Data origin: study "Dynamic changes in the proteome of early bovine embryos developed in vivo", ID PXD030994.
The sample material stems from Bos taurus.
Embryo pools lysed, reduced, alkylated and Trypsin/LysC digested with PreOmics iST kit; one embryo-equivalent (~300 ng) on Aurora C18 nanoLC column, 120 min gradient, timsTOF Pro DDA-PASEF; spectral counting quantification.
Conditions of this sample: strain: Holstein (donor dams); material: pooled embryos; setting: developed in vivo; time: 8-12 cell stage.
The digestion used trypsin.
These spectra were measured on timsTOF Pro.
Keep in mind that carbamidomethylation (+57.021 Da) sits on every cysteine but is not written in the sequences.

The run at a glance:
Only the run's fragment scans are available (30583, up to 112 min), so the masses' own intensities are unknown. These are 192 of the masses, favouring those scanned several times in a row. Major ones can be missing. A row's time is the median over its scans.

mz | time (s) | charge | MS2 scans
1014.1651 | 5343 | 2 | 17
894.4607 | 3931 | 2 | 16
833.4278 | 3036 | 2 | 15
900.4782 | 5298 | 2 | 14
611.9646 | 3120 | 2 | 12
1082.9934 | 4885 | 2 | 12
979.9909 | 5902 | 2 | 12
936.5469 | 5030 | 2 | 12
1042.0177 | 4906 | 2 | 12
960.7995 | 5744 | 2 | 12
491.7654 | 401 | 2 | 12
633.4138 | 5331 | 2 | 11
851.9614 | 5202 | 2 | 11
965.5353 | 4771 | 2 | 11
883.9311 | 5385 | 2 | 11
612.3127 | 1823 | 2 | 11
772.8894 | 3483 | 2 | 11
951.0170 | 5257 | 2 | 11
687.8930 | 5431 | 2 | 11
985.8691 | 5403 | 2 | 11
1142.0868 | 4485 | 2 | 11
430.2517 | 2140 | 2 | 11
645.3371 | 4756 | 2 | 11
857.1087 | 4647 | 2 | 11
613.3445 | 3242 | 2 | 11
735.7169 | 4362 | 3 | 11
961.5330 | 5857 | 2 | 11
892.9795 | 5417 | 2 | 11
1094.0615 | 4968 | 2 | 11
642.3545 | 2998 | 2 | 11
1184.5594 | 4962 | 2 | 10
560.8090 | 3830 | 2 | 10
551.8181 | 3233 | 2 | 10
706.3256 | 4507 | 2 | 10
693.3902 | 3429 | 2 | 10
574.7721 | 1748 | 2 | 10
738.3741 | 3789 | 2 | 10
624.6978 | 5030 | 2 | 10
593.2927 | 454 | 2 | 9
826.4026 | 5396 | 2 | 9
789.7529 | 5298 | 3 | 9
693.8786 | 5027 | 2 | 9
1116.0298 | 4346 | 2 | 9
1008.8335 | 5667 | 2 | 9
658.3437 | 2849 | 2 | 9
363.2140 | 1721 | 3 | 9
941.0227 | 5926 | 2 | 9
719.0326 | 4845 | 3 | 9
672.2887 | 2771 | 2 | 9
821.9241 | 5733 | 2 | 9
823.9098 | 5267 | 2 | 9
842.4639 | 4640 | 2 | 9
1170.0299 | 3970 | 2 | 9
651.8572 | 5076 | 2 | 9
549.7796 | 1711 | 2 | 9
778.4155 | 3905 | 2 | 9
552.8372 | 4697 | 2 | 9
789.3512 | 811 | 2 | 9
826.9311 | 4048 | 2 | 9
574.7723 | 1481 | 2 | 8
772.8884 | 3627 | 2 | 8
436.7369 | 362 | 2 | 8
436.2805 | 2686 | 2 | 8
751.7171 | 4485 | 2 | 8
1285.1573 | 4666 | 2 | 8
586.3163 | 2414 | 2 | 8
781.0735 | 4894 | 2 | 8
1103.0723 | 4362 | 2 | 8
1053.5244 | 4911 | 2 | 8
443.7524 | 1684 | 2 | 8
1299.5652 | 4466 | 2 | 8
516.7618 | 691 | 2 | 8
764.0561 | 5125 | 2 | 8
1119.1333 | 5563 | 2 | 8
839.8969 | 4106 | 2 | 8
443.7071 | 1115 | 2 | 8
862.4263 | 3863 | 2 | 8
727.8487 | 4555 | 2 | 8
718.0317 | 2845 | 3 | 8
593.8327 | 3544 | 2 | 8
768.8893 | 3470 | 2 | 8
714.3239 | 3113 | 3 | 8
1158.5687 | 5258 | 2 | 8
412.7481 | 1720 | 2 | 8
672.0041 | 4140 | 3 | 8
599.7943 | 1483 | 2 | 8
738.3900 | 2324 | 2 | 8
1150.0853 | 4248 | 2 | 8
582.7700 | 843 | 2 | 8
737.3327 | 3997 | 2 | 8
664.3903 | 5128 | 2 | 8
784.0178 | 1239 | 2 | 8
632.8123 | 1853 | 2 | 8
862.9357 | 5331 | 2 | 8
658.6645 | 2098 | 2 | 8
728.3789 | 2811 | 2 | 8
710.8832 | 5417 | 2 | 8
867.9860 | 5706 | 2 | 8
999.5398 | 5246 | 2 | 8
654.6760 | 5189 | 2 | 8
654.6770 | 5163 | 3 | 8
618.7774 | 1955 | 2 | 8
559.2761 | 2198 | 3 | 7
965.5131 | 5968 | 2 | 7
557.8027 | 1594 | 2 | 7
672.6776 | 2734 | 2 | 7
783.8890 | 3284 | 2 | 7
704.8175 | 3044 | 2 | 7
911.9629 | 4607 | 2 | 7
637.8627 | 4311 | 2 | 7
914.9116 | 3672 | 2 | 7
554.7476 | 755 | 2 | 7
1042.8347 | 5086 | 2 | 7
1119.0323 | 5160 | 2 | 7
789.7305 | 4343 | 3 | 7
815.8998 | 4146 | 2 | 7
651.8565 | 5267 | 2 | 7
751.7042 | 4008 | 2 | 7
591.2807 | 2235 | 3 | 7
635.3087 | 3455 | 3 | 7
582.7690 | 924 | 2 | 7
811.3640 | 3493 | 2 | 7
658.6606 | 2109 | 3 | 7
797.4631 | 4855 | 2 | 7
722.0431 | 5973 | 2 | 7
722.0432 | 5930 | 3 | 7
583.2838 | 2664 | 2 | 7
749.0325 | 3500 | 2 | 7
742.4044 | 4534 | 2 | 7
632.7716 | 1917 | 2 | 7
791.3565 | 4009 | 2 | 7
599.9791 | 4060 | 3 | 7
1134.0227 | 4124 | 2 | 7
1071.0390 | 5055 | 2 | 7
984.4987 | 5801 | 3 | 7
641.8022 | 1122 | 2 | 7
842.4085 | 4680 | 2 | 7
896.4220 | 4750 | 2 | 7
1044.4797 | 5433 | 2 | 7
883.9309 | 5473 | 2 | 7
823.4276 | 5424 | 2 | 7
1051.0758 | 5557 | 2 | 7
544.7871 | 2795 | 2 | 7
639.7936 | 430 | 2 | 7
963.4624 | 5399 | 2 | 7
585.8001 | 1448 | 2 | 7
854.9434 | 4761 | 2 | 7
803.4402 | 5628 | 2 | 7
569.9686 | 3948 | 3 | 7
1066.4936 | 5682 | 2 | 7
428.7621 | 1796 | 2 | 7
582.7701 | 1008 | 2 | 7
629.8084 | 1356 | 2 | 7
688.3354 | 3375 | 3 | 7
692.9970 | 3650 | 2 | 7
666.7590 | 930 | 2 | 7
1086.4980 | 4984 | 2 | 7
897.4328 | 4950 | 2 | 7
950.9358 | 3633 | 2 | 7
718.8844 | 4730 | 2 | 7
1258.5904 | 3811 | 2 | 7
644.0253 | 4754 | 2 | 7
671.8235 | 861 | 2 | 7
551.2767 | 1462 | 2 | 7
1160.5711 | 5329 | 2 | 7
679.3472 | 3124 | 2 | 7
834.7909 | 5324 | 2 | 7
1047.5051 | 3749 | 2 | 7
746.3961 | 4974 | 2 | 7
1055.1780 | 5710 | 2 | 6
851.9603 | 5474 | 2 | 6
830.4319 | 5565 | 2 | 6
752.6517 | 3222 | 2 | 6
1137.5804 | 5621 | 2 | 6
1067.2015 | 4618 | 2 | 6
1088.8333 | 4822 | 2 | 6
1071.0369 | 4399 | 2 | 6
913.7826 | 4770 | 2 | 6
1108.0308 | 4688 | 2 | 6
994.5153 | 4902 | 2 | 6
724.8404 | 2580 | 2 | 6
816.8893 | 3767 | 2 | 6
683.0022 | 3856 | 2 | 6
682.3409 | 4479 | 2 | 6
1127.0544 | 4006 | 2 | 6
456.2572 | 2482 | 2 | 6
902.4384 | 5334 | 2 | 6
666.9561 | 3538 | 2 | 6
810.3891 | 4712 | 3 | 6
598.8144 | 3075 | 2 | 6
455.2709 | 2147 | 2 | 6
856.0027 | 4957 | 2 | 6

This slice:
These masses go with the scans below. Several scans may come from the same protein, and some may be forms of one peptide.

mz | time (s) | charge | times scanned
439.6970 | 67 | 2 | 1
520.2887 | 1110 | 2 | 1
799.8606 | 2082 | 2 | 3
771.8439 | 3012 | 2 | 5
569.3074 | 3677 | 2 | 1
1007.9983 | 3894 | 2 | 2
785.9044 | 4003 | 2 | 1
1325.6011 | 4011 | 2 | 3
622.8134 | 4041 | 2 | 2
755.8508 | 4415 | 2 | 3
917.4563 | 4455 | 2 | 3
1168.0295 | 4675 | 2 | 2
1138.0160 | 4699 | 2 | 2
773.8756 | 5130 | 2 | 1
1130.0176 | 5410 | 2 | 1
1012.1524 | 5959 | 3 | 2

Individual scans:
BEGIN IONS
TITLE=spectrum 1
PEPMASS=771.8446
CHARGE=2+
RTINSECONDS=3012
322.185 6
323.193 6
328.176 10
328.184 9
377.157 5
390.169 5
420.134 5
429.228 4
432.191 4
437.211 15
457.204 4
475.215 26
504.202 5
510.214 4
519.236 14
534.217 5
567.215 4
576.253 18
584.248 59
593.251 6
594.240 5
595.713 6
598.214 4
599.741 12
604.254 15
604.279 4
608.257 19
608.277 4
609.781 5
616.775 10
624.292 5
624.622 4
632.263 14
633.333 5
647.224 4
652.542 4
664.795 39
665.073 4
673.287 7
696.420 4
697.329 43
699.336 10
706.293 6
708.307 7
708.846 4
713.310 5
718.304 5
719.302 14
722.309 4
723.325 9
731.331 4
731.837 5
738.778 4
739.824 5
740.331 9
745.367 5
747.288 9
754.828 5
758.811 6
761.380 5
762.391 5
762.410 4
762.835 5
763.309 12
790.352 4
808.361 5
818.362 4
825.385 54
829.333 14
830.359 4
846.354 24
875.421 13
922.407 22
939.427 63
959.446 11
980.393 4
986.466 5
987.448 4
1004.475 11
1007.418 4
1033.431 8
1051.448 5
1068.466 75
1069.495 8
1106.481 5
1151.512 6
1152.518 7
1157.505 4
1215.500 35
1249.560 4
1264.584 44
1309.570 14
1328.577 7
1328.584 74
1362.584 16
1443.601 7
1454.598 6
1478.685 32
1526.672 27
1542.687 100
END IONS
Hits: {"VDIM(ox)ENQIM(ox)DFR": "99%"}
Source protein: Glutathione S-transferase (GSTM3, Q2KIV8)
Fragment ions: precursor at 1542.69 | y8 at 1068.47 | y10 at 1328.58 | y7 at 939.43 | y4 at 584.25 | y6 at 825.39 | y10-CH4SO at 1264.58 | y5 at 697.33 | y10++ at 664.80 | y9 at 1215.50 | b4 at 475.22 | b7 at 846.35 | y7-NH3 at 922.41 | y9++ at 608.26 | y9-CH4SO++ at 576.25 | y3 at 437.21 | b5 at 604.25 | b7-NH3 at 829.33 | y9-NH3++ at 599.74 | y8-CH4SO at 1004.48 | b8 at 959.45 | b3 at 328.18 | y9-CH4SO iso1 at 1152.52 | y11 at 1443.60 | y9-CH4SO at 1151.51 | y2 at 322.19 | IM(ox)E internal at 390.17 | y11-H2O++ at 713.31 | b6 at 718.30 | y8-NH3 at 1051.45 | y6-NH3 at 808.36 | y5-CH4SO at 633.33 | b9 at 1106.48 | precursor-H2O++ at 762.84 | y11++ at 722.31 | b10-CH4SO at 1157.51 | b4-H2O at 457.20 | a7 at 818.36 | y4-NH3 at 567.22

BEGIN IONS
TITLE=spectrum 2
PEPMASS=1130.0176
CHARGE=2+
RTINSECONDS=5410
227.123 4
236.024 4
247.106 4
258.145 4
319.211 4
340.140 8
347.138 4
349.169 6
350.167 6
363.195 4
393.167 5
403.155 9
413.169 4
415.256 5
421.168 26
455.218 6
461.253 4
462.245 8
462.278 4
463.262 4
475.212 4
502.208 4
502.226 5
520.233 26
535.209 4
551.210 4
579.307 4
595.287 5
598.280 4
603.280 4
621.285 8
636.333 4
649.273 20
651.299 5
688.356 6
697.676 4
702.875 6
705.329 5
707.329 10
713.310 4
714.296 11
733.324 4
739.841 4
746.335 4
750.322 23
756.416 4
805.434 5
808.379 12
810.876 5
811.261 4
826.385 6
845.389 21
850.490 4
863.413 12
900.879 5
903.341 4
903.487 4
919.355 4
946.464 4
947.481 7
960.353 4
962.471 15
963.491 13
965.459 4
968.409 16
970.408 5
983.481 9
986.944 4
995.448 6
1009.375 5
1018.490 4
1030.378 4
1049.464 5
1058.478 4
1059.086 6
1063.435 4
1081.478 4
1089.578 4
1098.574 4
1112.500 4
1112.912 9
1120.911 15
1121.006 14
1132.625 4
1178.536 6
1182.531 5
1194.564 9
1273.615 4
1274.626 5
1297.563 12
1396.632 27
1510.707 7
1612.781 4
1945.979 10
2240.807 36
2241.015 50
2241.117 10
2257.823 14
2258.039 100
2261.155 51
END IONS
Hits: {"EYQVETIVDTLCTNMLSDK": "99%"}
Source protein: Cullin-associated NEDD8-dissociated protein 1 (CAND1, A7MBJ5)
Fragment ions: y12 at 1396.63 | b4 at 520.23 | b3 at 421.17 | b6 at 750.32 | b7-H2O at 845.39 | b5 at 649.27 | y8 at 968.41 | b8 at 962.47 | precursor-H2O++ at 1121.01 | y7 at 808.38 | b7 at 863.41 | y11 at 1297.56 | y6 at 707.33 | b3-H2O at 403.16 | y4 at 462.25 | a5 at 621.29 | y3 at 349.17 | b10 at 1178.54 | a3 at 393.17 | y10 at 1182.53 | b11-H2O iso1 at 1274.63 | b4-H2O at 502.23 | b11-H2O at 1273.62 | y9 at 1081.48

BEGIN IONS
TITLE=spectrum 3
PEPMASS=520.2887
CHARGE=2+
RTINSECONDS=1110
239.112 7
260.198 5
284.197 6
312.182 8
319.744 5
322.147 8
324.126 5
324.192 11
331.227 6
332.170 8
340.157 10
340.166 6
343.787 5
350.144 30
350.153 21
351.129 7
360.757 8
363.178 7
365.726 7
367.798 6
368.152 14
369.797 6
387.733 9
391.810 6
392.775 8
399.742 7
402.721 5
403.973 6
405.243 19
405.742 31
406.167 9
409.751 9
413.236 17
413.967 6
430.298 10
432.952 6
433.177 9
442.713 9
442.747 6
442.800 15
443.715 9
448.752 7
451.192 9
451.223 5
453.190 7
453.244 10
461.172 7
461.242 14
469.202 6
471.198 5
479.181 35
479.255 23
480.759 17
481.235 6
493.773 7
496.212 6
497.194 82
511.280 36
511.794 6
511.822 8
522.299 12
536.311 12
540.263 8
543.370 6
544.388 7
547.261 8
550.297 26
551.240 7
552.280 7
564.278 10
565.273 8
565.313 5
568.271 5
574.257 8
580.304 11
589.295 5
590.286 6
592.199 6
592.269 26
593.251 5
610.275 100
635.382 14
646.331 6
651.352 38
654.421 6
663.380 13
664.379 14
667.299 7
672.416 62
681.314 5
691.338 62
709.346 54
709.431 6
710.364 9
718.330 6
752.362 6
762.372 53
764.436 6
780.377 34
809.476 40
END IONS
Hits: {"ETHEIVALK": "98%"}
Source protein: Cyclin-dependent kinase 5 (CDK5, Q02399)
Fragment ions: b5 at 610.28 | b4 at 497.19 | b6-H2O at 691.34 | y6 at 672.42 | b6 at 709.35 | b7-H2O at 762.37 | y7 at 809.48 | precursor-H2O++ at 511.28 | b4-H2O at 479.18 | b7 at 780.38 | b3-H2O at 350.14 | b5-H2O at 592.27 | HEIV internal at 479.26 | y7++ at 405.24 | EIVA internal at 413.24 | b3 at 368.15 | a3 at 340.16 | y4 at 430.30 | TH internal at 239.11 | THEI internal at 481.24 | y3 at 331.23 | y5 at 543.37 | y6-H2O at 654.42 | y2 at 260.20

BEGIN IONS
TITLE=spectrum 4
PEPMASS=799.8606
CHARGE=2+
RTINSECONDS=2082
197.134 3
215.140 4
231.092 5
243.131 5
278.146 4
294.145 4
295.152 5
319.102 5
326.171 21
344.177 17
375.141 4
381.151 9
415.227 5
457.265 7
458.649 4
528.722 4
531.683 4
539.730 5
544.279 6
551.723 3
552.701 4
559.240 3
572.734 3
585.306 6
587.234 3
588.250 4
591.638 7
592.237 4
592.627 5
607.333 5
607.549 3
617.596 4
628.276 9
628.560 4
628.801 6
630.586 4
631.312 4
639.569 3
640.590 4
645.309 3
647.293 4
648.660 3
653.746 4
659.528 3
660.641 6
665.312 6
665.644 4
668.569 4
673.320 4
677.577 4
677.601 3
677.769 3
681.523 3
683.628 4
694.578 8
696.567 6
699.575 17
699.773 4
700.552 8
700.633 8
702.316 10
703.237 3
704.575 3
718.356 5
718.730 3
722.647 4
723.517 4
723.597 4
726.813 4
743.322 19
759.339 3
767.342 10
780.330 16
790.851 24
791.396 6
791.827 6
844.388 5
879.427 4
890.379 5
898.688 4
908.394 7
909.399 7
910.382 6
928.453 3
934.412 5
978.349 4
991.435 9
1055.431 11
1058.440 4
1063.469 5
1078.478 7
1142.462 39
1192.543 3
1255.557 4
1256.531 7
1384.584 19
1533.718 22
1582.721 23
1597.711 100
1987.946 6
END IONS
Hits: {"LTELSM(ox)QDEELM(ox)K": "99%"}
Source protein: Mitochondrial import inner membrane translocase subunit Tim10 (TIMM10, Q2NKR1)
Fragment ions: y9 at 1142.46 | precursor-H2O++ at 790.85 | b3-H2O at 326.17 | y12++ at 743.32 | y11 at 1384.58 | b3 at 344.18 | y6 at 780.33 | y8 at 1055.43 | y10++ at 628.28 | y8-CH4SO at 991.44 | y7 iso1 at 909.40 | y7 at 908.39 | b4 at 457.27 | y5 at 665.31 | b8 at 934.41 | b9 at 1063.47 | y7-H2O at 890.38 | b2 at 215.14 | y2 at 294.15 | y5-H2O at 647.29 | b6-H2O at 673.32 | y10 at 1255.56

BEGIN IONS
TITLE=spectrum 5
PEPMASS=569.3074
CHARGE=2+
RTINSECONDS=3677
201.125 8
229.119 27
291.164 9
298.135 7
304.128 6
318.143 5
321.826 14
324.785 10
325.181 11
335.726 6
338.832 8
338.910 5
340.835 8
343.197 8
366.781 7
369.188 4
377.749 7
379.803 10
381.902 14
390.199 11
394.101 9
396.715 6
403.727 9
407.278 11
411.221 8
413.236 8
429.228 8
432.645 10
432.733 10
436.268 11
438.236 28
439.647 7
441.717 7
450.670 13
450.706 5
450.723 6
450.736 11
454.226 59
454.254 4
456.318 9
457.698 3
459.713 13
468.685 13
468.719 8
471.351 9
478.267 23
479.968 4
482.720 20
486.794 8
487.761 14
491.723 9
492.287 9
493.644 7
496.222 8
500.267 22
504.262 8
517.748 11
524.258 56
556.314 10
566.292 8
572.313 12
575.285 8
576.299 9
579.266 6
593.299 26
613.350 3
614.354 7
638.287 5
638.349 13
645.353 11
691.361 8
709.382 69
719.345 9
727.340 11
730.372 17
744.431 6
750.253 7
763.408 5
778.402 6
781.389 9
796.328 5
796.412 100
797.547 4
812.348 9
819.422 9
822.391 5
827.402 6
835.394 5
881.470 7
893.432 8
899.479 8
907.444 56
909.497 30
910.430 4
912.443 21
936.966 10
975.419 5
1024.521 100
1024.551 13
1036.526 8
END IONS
Hits: {"LDLSALAYSGK": "99%"}
Source protein: Frataxin, mitochondrial (FXN, Q05B87)
Fragment ions: y8 at 796.41 | y10 at 1024.52 | y7 at 709.38 | y4 at 454.23 | y9 at 909.50 | b2 at 229.12 | b5 at 500.27 | y6 at 638.35 | y8-NH3++ at 390.20 | y3 at 291.16 | SALA internal at 343.20 | b4 at 429.23 | a2 at 201.13 | b4-H2O at 411.22 | y8-H2O at 778.40 | b6 at 613.35

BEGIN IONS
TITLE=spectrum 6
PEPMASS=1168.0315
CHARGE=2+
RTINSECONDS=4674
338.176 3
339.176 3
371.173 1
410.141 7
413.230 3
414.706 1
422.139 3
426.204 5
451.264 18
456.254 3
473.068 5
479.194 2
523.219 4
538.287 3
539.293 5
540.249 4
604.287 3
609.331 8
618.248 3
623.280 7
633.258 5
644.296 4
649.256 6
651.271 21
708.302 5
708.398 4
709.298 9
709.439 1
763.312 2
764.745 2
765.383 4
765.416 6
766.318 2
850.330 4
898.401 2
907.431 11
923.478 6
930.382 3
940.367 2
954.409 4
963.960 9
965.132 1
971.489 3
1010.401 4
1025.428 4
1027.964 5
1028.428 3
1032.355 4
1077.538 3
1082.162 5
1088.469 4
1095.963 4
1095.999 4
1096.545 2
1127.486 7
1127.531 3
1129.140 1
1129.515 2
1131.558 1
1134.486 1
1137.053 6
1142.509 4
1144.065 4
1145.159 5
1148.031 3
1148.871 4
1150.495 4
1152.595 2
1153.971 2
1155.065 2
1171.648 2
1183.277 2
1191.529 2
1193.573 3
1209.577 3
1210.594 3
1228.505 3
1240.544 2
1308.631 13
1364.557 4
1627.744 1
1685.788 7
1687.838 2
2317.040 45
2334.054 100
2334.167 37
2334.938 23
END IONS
Hits: {"DFM(ox)IQGGDFVNGDGTGVASIYR": "99%"}
Source protein: Peptidyl-prolyl cis-trans isomerase H (PPIH, Q0P5D0)
Fragment ions: b5 at 651.27 | y3 at 451.26 | y13 at 1308.63 | y5 at 609.33 | b3 at 410.14 | a5 at 623.28 | y7 at 765.42 | y9 at 923.48 | b6 at 708.30 | b5-H2O at 633.26 | y20-H2O++ at 1027.96 | b6-CH4SO at 644.30 | b9-NH3 at 1010.40 | b4 at 523.22 | y6 at 708.40 | y11-H2O at 1077.54 | y4 at 538.29 | y2 at 338.18 | y12 at 1209.58 | b11 at 1240.54 | y18-NH3++ at 898.40 | y16 at 1627.74

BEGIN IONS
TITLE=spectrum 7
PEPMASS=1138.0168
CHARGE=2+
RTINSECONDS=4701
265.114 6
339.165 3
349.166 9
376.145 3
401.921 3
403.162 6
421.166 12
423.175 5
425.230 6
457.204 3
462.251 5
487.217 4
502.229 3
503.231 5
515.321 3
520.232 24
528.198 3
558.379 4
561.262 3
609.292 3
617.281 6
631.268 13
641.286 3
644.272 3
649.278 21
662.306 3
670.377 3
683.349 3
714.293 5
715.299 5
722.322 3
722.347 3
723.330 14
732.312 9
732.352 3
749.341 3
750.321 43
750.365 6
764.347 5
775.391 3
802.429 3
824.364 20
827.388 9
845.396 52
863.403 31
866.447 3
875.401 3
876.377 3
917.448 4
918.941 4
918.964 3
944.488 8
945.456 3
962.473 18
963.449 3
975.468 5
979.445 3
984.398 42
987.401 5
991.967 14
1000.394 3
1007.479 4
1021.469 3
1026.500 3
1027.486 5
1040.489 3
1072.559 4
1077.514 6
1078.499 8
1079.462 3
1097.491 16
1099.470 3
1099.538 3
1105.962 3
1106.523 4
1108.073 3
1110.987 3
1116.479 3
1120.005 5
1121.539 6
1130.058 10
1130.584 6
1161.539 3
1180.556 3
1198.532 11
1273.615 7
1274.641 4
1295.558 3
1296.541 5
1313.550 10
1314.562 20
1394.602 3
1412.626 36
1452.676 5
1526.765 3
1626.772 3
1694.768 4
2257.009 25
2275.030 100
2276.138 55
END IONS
Against scan 2, the neutral mass is about 16.00 Da heavier. Recurring here: scan 2's b3, b4, b5, b6, b7, b8, y3 and y4. Shifted by that mass: that scan's y6 to 723.33, y7 to 824.36, y8 to 984.40, y9 to 1097.49, y10 to 1198.53.
Hits: {"EYQVETIVDTLCTNM(ox)LSDK": "99%"}
Source protein: Cullin-associated NEDD8-dissociated protein 1 (CAND1, A7MBJ5)
Fragment ions: precursor at 2275.03 | b7-H2O at 845.40 | b6 at 750.32 | y8 at 984.40 | y12 at 1412.63 | b7 at 863.40 | b4 at 520.23 | b5 at 649.28 | y7 at 824.36 | b8 at 962.47 | y9 at 1097.49 | y6 at 723.33 | y17++ at 991.97 | b5-H2O at 631.27 | b3 at 421.17 | y10 at 1198.53 | y11 at 1313.55 | b6-H2O at 732.31 | y3 at 349.17 | b11-H2O at 1273.62 | b3-H2O at 403.16 | b9 at 1077.51 | a2 at 265.11 | y11-NH3 at 1296.54 | y4 at 462.25 | y16-H2O++ at 918.94 | y11-H2O at 1295.56 | b8-NH3 at 945.46 | y14 at 1626.77 | b4-H2O at 502.23 | b10-NH3 at 1161.54 | y12-H2O at 1394.60 | y5 at 609.29 | y9-H2O at 1079.46

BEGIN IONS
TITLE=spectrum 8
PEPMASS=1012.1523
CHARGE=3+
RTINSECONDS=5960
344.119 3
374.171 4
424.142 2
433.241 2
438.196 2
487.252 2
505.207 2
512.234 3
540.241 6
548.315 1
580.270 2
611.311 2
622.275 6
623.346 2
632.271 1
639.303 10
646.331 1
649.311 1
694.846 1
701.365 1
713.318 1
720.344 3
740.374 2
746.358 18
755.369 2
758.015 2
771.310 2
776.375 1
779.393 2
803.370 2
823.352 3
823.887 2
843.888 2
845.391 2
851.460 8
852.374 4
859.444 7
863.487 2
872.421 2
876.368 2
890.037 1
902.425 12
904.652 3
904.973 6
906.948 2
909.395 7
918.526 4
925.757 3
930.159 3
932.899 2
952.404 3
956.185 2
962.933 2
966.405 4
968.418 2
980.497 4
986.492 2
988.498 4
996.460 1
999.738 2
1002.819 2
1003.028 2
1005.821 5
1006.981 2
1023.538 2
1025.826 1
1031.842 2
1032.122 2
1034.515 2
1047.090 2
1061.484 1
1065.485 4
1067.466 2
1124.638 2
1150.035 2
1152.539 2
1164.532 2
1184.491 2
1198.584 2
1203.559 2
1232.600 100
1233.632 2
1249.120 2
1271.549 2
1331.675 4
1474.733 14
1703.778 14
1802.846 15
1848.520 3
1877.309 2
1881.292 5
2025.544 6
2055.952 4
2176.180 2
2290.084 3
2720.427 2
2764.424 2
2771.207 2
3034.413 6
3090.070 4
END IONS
Hits: {"DNNPVVVLENELM(ox)YGVPFELPSEAQSK": "99%"}
Source protein: Pyruvate dehydrogenase E1 component subunit beta, mitochondrial (PDHB, P11966)
Fragment ions: y11 at 1232.60 | y7 at 746.36 | b16 at 1802.85 | b15 at 1703.78 | b6 at 639.30 | b8 at 851.46 | y8 at 859.44 | b6-NH3 at 622.28 | b5 at 540.24 | y12 at 1331.68 | b9 at 980.50 | PFE internal at 374.17 | y9 at 988.50 | b3 at 344.12 | a6 at 611.31 | PFEL internal at 487.25 | y21++ at 1198.58 | y4 at 433.24 | b4-NH3 at 424.14 | y14++ at 776.38 | y6 at 649.31 | y13++ at 694.85

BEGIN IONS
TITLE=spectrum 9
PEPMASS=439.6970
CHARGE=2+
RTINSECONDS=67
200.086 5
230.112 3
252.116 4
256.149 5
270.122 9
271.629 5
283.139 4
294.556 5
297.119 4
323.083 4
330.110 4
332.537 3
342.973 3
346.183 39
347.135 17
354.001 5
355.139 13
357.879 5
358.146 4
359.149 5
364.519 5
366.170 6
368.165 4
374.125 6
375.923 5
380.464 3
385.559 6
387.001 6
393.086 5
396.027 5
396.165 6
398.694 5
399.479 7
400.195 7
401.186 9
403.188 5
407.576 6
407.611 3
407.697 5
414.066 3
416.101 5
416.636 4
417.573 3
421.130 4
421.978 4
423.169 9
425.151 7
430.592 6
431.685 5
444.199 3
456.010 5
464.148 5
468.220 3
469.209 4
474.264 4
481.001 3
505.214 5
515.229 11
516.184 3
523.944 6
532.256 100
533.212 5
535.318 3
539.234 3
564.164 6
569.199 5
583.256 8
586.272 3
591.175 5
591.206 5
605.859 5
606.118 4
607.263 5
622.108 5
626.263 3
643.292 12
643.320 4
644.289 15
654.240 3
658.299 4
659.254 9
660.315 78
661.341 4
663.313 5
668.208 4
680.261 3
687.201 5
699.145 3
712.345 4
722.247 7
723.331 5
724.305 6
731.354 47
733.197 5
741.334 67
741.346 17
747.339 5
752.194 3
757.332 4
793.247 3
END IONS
Hits: {"M(ox)AQWGNR": "95%"}
Source protein: Glutathione S-transferase (GSTM3, Q2KIV8)
Fragment ions: y4 at 532.26 | y5 at 660.32 | y6 at 731.35 | y3 at 346.18 | b3 at 347.14 | y5-NH3 at 643.29 | y4-NH3 at 515.23 | precursor-CH4SO++ at 407.70 | a4 at 505.21 | b4 at 533.21 | b3-CH4SO at 283.14 | WGN internal at 358.15 | b3-NH3 at 330.11 | b4-NH3 at 516.18

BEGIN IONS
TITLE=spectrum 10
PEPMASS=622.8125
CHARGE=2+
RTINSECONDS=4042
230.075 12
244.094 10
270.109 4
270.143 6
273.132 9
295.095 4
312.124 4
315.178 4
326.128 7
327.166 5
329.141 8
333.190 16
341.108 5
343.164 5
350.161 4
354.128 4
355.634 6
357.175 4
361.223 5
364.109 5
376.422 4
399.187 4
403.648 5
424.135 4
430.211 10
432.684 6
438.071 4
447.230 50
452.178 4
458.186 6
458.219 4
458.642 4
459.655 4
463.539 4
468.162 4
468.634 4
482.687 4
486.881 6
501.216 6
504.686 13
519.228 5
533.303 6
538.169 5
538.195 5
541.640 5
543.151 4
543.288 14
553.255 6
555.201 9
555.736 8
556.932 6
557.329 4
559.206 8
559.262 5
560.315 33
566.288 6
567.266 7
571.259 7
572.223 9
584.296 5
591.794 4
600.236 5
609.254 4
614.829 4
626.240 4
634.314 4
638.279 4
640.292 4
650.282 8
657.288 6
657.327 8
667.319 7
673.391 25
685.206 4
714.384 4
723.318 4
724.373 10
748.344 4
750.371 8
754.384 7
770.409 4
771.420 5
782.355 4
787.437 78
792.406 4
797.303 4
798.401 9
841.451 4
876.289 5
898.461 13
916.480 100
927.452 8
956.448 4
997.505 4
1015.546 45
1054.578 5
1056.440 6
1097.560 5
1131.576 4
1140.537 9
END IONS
Hits: {"NDVENILNWK": "99%"}
Source protein: Cytoplasmic aconitate hydratase (ACO1, Q0VCU1)
Fragment ions: y7 at 916.48 | y6 at 787.44 | y3 at 447.23 | y8 at 1015.55 | y4 at 560.32 | y5 at 673.39 | y2 at 333.19 | y4-NH3 at 543.29 | y7-H2O at 898.46 | b2 at 230.08 | y3-NH3 at 430.21 | b5-NH3 at 555.20 | b5 at 572.22 | b7 at 798.40 | b3 at 329.14 | b4 at 458.19 | ENI internal at 357.18 | y6-NH3 at 770.41 | y2-H2O at 315.18

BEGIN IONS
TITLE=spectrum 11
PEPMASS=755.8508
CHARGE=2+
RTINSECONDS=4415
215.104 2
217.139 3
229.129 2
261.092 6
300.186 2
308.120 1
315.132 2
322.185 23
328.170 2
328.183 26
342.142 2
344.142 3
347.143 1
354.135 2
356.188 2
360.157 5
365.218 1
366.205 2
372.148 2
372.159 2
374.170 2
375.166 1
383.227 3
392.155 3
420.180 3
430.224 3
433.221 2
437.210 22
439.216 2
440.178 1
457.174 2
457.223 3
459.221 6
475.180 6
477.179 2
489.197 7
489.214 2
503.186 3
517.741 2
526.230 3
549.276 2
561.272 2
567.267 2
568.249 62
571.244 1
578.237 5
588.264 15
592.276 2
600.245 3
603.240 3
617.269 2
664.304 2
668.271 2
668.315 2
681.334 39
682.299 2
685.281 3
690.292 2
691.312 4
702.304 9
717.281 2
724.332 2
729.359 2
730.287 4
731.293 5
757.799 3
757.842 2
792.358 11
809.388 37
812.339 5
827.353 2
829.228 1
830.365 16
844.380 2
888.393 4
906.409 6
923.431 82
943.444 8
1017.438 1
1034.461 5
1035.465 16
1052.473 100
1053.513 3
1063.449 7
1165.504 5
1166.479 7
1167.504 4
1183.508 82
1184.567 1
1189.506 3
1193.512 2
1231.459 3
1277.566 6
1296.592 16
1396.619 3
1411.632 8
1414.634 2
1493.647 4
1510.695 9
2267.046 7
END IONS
Compared with scan 1, the neutral mass is about 31.99 Da lighter. Shared peaks include scan 1's b3, y2 and y3. Shifted by that mass: that scan's y9 to 1183.51, y10 to 1296.59, y11 to 1411.63.
Hits: {"VDIMENQIMDFR": "99%"}
Source protein: Glutathione S-transferase (GSTM3, Q2KIV8)
Fragment ions: y8 at 1052.47 | y7 at 923.43 | y9 at 1183.51 | y4 at 568.25 | y5 at 681.33 | y6 at 809.39 | b3 at 328.18 | y2 at 322.19 | y3 at 437.21 | y10 at 1296.59 | b7 at 830.37 | b5 at 588.26 | y6-NH3 at 792.36 | b6 at 702.30 | precursor at 1510.70 | y11 at 1411.63 | b8 at 943.44 | DIME internal at 489.20 | y9-NH3 at 1166.48 | b4 at 459.22 | y7-NH3 at 906.41 | DIM internal at 360.16 | y8-H2O at 1034.46 | y9-H2O at 1165.50 | y3-NH3 at 420.18 | b6-NH3 at 685.28 | b10 at 1189.51 | MENQ internal at 503.19 | ENQ internal at 372.15 | a3 at 300.19 | IME internal at 374.17 | ENQ-H2O internal at 354.14 | b2 at 215.10 | y5-NH3 at 664.30 | NQI internal at 356.19 | y8-H2O++ at 517.74

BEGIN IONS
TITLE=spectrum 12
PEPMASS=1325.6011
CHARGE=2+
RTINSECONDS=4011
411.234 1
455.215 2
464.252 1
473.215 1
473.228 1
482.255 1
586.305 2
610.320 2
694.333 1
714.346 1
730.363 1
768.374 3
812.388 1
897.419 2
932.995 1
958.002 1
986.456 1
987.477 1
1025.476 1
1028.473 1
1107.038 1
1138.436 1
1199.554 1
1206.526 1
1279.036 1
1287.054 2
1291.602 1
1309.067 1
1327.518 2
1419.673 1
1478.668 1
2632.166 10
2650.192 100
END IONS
Hits: {"ETEILSGSWTEQTYQEGTQATYK": "90%"}
Source protein: Complement factor H (CFH, Q28085)
Fragment ions: precursor at 2650.19 | y7 at 768.37 | y8 at 897.42 | b5 at 586.31 | y5 at 610.32 | b4-H2O at 455.22 | y9 at 1025.48 | b4 at 473.23 | y6-NH3 at 694.33 | b7 at 730.36 | y4 at 482.26 | y4-H2O at 464.25

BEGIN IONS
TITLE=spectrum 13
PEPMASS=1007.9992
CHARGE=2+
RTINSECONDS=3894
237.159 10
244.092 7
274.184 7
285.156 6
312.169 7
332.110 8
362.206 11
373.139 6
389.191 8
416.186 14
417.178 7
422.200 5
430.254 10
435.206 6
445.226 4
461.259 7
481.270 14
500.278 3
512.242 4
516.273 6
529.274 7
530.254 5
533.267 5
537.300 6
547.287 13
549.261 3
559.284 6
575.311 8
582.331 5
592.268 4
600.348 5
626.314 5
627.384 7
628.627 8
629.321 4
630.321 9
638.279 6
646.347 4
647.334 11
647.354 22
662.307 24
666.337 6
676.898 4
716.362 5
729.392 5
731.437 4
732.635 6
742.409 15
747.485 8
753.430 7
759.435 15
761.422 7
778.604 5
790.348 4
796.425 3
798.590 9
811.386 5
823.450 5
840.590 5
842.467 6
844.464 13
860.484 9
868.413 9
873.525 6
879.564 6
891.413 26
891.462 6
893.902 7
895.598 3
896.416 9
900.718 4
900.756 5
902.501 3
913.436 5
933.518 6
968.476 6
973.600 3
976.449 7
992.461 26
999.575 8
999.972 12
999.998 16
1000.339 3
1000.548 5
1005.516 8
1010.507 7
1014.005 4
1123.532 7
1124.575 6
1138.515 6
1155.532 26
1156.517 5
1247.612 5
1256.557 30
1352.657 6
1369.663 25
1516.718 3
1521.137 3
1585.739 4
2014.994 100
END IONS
Hits: {"IVANTFITYTTQTDGDVR": "85%", "IVANTFITYTTQDTGDVR": "5%"}
Source protein: Nuclear transcription factor, X-box binding like 1 (NFXL1, F1MPV5)
Fragment ions (best match): precursor at 2014.99 | y11 at 1256.56 | y10 at 1155.53 | y8 at 891.41 | y9 at 992.46 | y12 at 1369.66 | y6 at 662.31 | b7 at 759.44 | b7-NH3 at 742.41 | b5-H2O at 481.27 | TFI internal at 362.21 | b8 at 860.48 | y2 at 274.18 | VAN internal at 285.16 | b8-H2O at 842.47 | b6 at 646.35 | b6-NH3 at 629.32 | a7 at 731.44 | y13 at 1516.72

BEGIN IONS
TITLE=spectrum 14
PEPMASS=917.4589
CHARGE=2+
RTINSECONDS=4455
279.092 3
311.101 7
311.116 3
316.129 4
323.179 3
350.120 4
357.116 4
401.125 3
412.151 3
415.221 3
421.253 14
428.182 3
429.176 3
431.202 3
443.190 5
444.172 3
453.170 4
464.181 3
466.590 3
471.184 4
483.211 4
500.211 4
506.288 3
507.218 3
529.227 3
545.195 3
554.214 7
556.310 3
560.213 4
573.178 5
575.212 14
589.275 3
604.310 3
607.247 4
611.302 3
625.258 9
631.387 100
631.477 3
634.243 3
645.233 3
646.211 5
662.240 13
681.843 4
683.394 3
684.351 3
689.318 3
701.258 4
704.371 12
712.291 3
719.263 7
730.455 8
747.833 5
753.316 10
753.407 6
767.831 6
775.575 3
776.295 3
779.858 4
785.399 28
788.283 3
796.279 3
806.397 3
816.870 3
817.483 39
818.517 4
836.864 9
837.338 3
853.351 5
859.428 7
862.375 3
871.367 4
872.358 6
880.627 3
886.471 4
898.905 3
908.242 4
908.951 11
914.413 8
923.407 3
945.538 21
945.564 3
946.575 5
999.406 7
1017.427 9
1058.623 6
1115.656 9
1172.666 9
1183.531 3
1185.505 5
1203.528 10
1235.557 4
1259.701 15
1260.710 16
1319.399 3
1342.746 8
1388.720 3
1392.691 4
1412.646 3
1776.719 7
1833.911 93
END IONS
Hits: {"TYYM(ox)SGGLQSVPIVFR": "99%"}
Source protein: Pyruvate dehydrogenase E1 component subunit beta, mitochondrial (PDHB, P11966)
Fragment ions: y5 at 631.39 | precursor at 1833.91 | y7 at 817.48 | y14++ at 785.40 | y8 at 945.54 | y12 iso1 at 1260.71 | y12 at 1259.70 | b4 at 575.21 | y3 at 421.25 | b5 at 662.24 | precursor-NH3++ at 908.95 | b11 at 1203.53 | y10 at 1115.66 | b9 at 1017.43 | y11 at 1172.67 | y6 at 730.46 | YM(ox) internal at 311.10 | b6 at 719.26 | b9-H2O at 999.41 | y9 at 1058.62 | y14-CH4SO++ at 753.41 | b11-H2O at 1185.51 | b8-H2O at 871.37 | b6-H2O at 701.26 | b3 at 428.18 | b7 at 776.30 | b7-CH4SO at 712.29 | y13-H2O at 1388.72

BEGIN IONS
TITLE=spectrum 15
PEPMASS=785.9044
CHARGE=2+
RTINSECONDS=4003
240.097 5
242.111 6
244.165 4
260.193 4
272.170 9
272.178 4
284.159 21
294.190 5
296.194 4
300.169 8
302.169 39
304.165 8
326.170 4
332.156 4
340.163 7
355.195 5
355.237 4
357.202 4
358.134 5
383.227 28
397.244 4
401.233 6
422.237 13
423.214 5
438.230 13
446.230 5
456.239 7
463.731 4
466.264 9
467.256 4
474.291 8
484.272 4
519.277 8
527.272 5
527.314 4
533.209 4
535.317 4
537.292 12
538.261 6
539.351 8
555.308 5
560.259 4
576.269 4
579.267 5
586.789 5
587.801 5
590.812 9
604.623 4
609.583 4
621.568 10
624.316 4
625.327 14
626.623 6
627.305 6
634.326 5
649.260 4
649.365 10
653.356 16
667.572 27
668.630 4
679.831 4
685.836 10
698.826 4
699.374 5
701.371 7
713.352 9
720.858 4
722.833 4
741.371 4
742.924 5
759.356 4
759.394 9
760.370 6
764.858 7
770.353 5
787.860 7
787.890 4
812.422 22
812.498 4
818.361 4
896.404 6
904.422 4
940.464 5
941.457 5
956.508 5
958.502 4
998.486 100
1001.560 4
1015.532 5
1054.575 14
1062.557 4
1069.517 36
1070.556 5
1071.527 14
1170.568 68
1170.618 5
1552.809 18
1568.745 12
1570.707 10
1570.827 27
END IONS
Hits: {"SLTVTAGEYNLFQK": "99%"}
Source protein: Granzyme M (OVCH1, F1N5F0)
Fragment ions: y8 at 998.49 | y10 at 1170.57 | b3 at 302.17 | y9 at 1069.52 | b4-H2O at 383.23 | y6 at 812.42 | b3-H2O at 284.16 | y3 at 422.24 | y12++ at 685.84 | y5 at 649.37 | b8 at 759.39 | YNLF internal at 538.26 | b4 at 401.23 | y7 at 941.46 | b6-H2O at 555.31 | b9-H2O at 904.42 | b5-H2O at 484.27 | b8-H2O at 741.37 | y4 at 535.32

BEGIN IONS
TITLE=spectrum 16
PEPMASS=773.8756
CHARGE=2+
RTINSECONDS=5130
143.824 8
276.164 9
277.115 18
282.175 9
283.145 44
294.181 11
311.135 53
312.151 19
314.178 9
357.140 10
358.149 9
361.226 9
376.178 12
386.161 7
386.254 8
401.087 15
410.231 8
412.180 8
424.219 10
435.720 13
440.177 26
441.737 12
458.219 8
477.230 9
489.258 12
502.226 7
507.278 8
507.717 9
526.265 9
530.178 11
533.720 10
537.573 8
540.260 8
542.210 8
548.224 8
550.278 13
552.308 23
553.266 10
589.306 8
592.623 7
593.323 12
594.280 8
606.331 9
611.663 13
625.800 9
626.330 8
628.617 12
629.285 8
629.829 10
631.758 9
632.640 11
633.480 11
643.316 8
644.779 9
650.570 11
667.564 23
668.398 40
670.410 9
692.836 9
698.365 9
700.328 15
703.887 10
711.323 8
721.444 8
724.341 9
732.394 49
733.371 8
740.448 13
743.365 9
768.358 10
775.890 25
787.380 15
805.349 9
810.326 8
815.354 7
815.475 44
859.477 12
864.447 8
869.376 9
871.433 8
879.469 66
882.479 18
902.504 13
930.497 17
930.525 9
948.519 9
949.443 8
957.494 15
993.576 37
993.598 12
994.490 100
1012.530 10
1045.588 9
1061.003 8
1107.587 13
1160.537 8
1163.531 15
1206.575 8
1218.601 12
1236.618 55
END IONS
Hits: {"YFEIDFPM(ox)IVTR": "99%"}
Source protein: Leucine carboxyl methyltransferase 1 (LCMT1, Q3T0H0)
Fragment ions: y8 at 994.49 | y7 at 879.47 | y10 at 1236.62 | b2 at 311.14 | y6 at 732.39 | y7-CH4SO at 815.48 | a2 at 283.15 | y6-CH4SO at 668.40 | b3 at 440.18 | y8-CH4SO at 930.50 | y9 at 1107.59 | y10-H2O at 1218.60 | b4 at 553.27 | y2 at 276.16 | a3 at 412.18 | b6 at 815.35

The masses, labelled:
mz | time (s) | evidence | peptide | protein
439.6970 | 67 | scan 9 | M(ox)AQWGNR | GSTM3
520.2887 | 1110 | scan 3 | ETHEIVALK | CDK5
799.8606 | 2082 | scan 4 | LTELSM(ox)QDEELM(ox)K | TIMM10
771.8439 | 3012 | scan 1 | VDIM(ox)ENQIM(ox)DFR | GSTM3
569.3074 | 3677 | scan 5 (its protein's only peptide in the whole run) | LDLSALAYSGK | FXN (rests on one peptide)
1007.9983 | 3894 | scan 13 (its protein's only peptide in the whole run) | IVANTFITYTTQTDGDVR | NFXL1 (rests on one peptide)
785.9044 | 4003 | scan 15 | SLTVTAGEYNLFQK | OVCH1
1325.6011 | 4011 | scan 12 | ETEILSGSWTEQTYQEGTQATYK | CFH
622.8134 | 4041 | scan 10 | NDVENILNWK | ACO1
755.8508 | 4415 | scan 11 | VDIMENQIMDFR | GSTM3
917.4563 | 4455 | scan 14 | TYYM(ox)SGGLQSVPIVFR | PDHB
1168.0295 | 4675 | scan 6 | DFM(ox)IQGGDFVNGDGTGVASIYR | PPIH
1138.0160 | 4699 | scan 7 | EYQVETIVDTLCTNM(ox)LSDK | CAND1
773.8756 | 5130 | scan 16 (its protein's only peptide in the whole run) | YFEIDFPM(ox)IVTR | LCMT1 (rests on one peptide)
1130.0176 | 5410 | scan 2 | EYQVETIVDTLCTNMLSDK | CAND1
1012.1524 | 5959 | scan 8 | DNNPVVVLENELM(ox)YGVPFELPSEAQSK | PDHB

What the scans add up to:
- Scans 1, 9 and 11: 2 peptides of Glutathione S-transferase (GSTM3, Q2KIV8). These scans cover residues 101-112 and 216-222 of its 225 residues.
- Scans 8 and 14: 2 peptides of Pyruvate dehydrogenase E1 component subunit beta, mitochondrial (PDHB, P11966). These scans cover residues 130-145 and 193-219 of its 359 residues.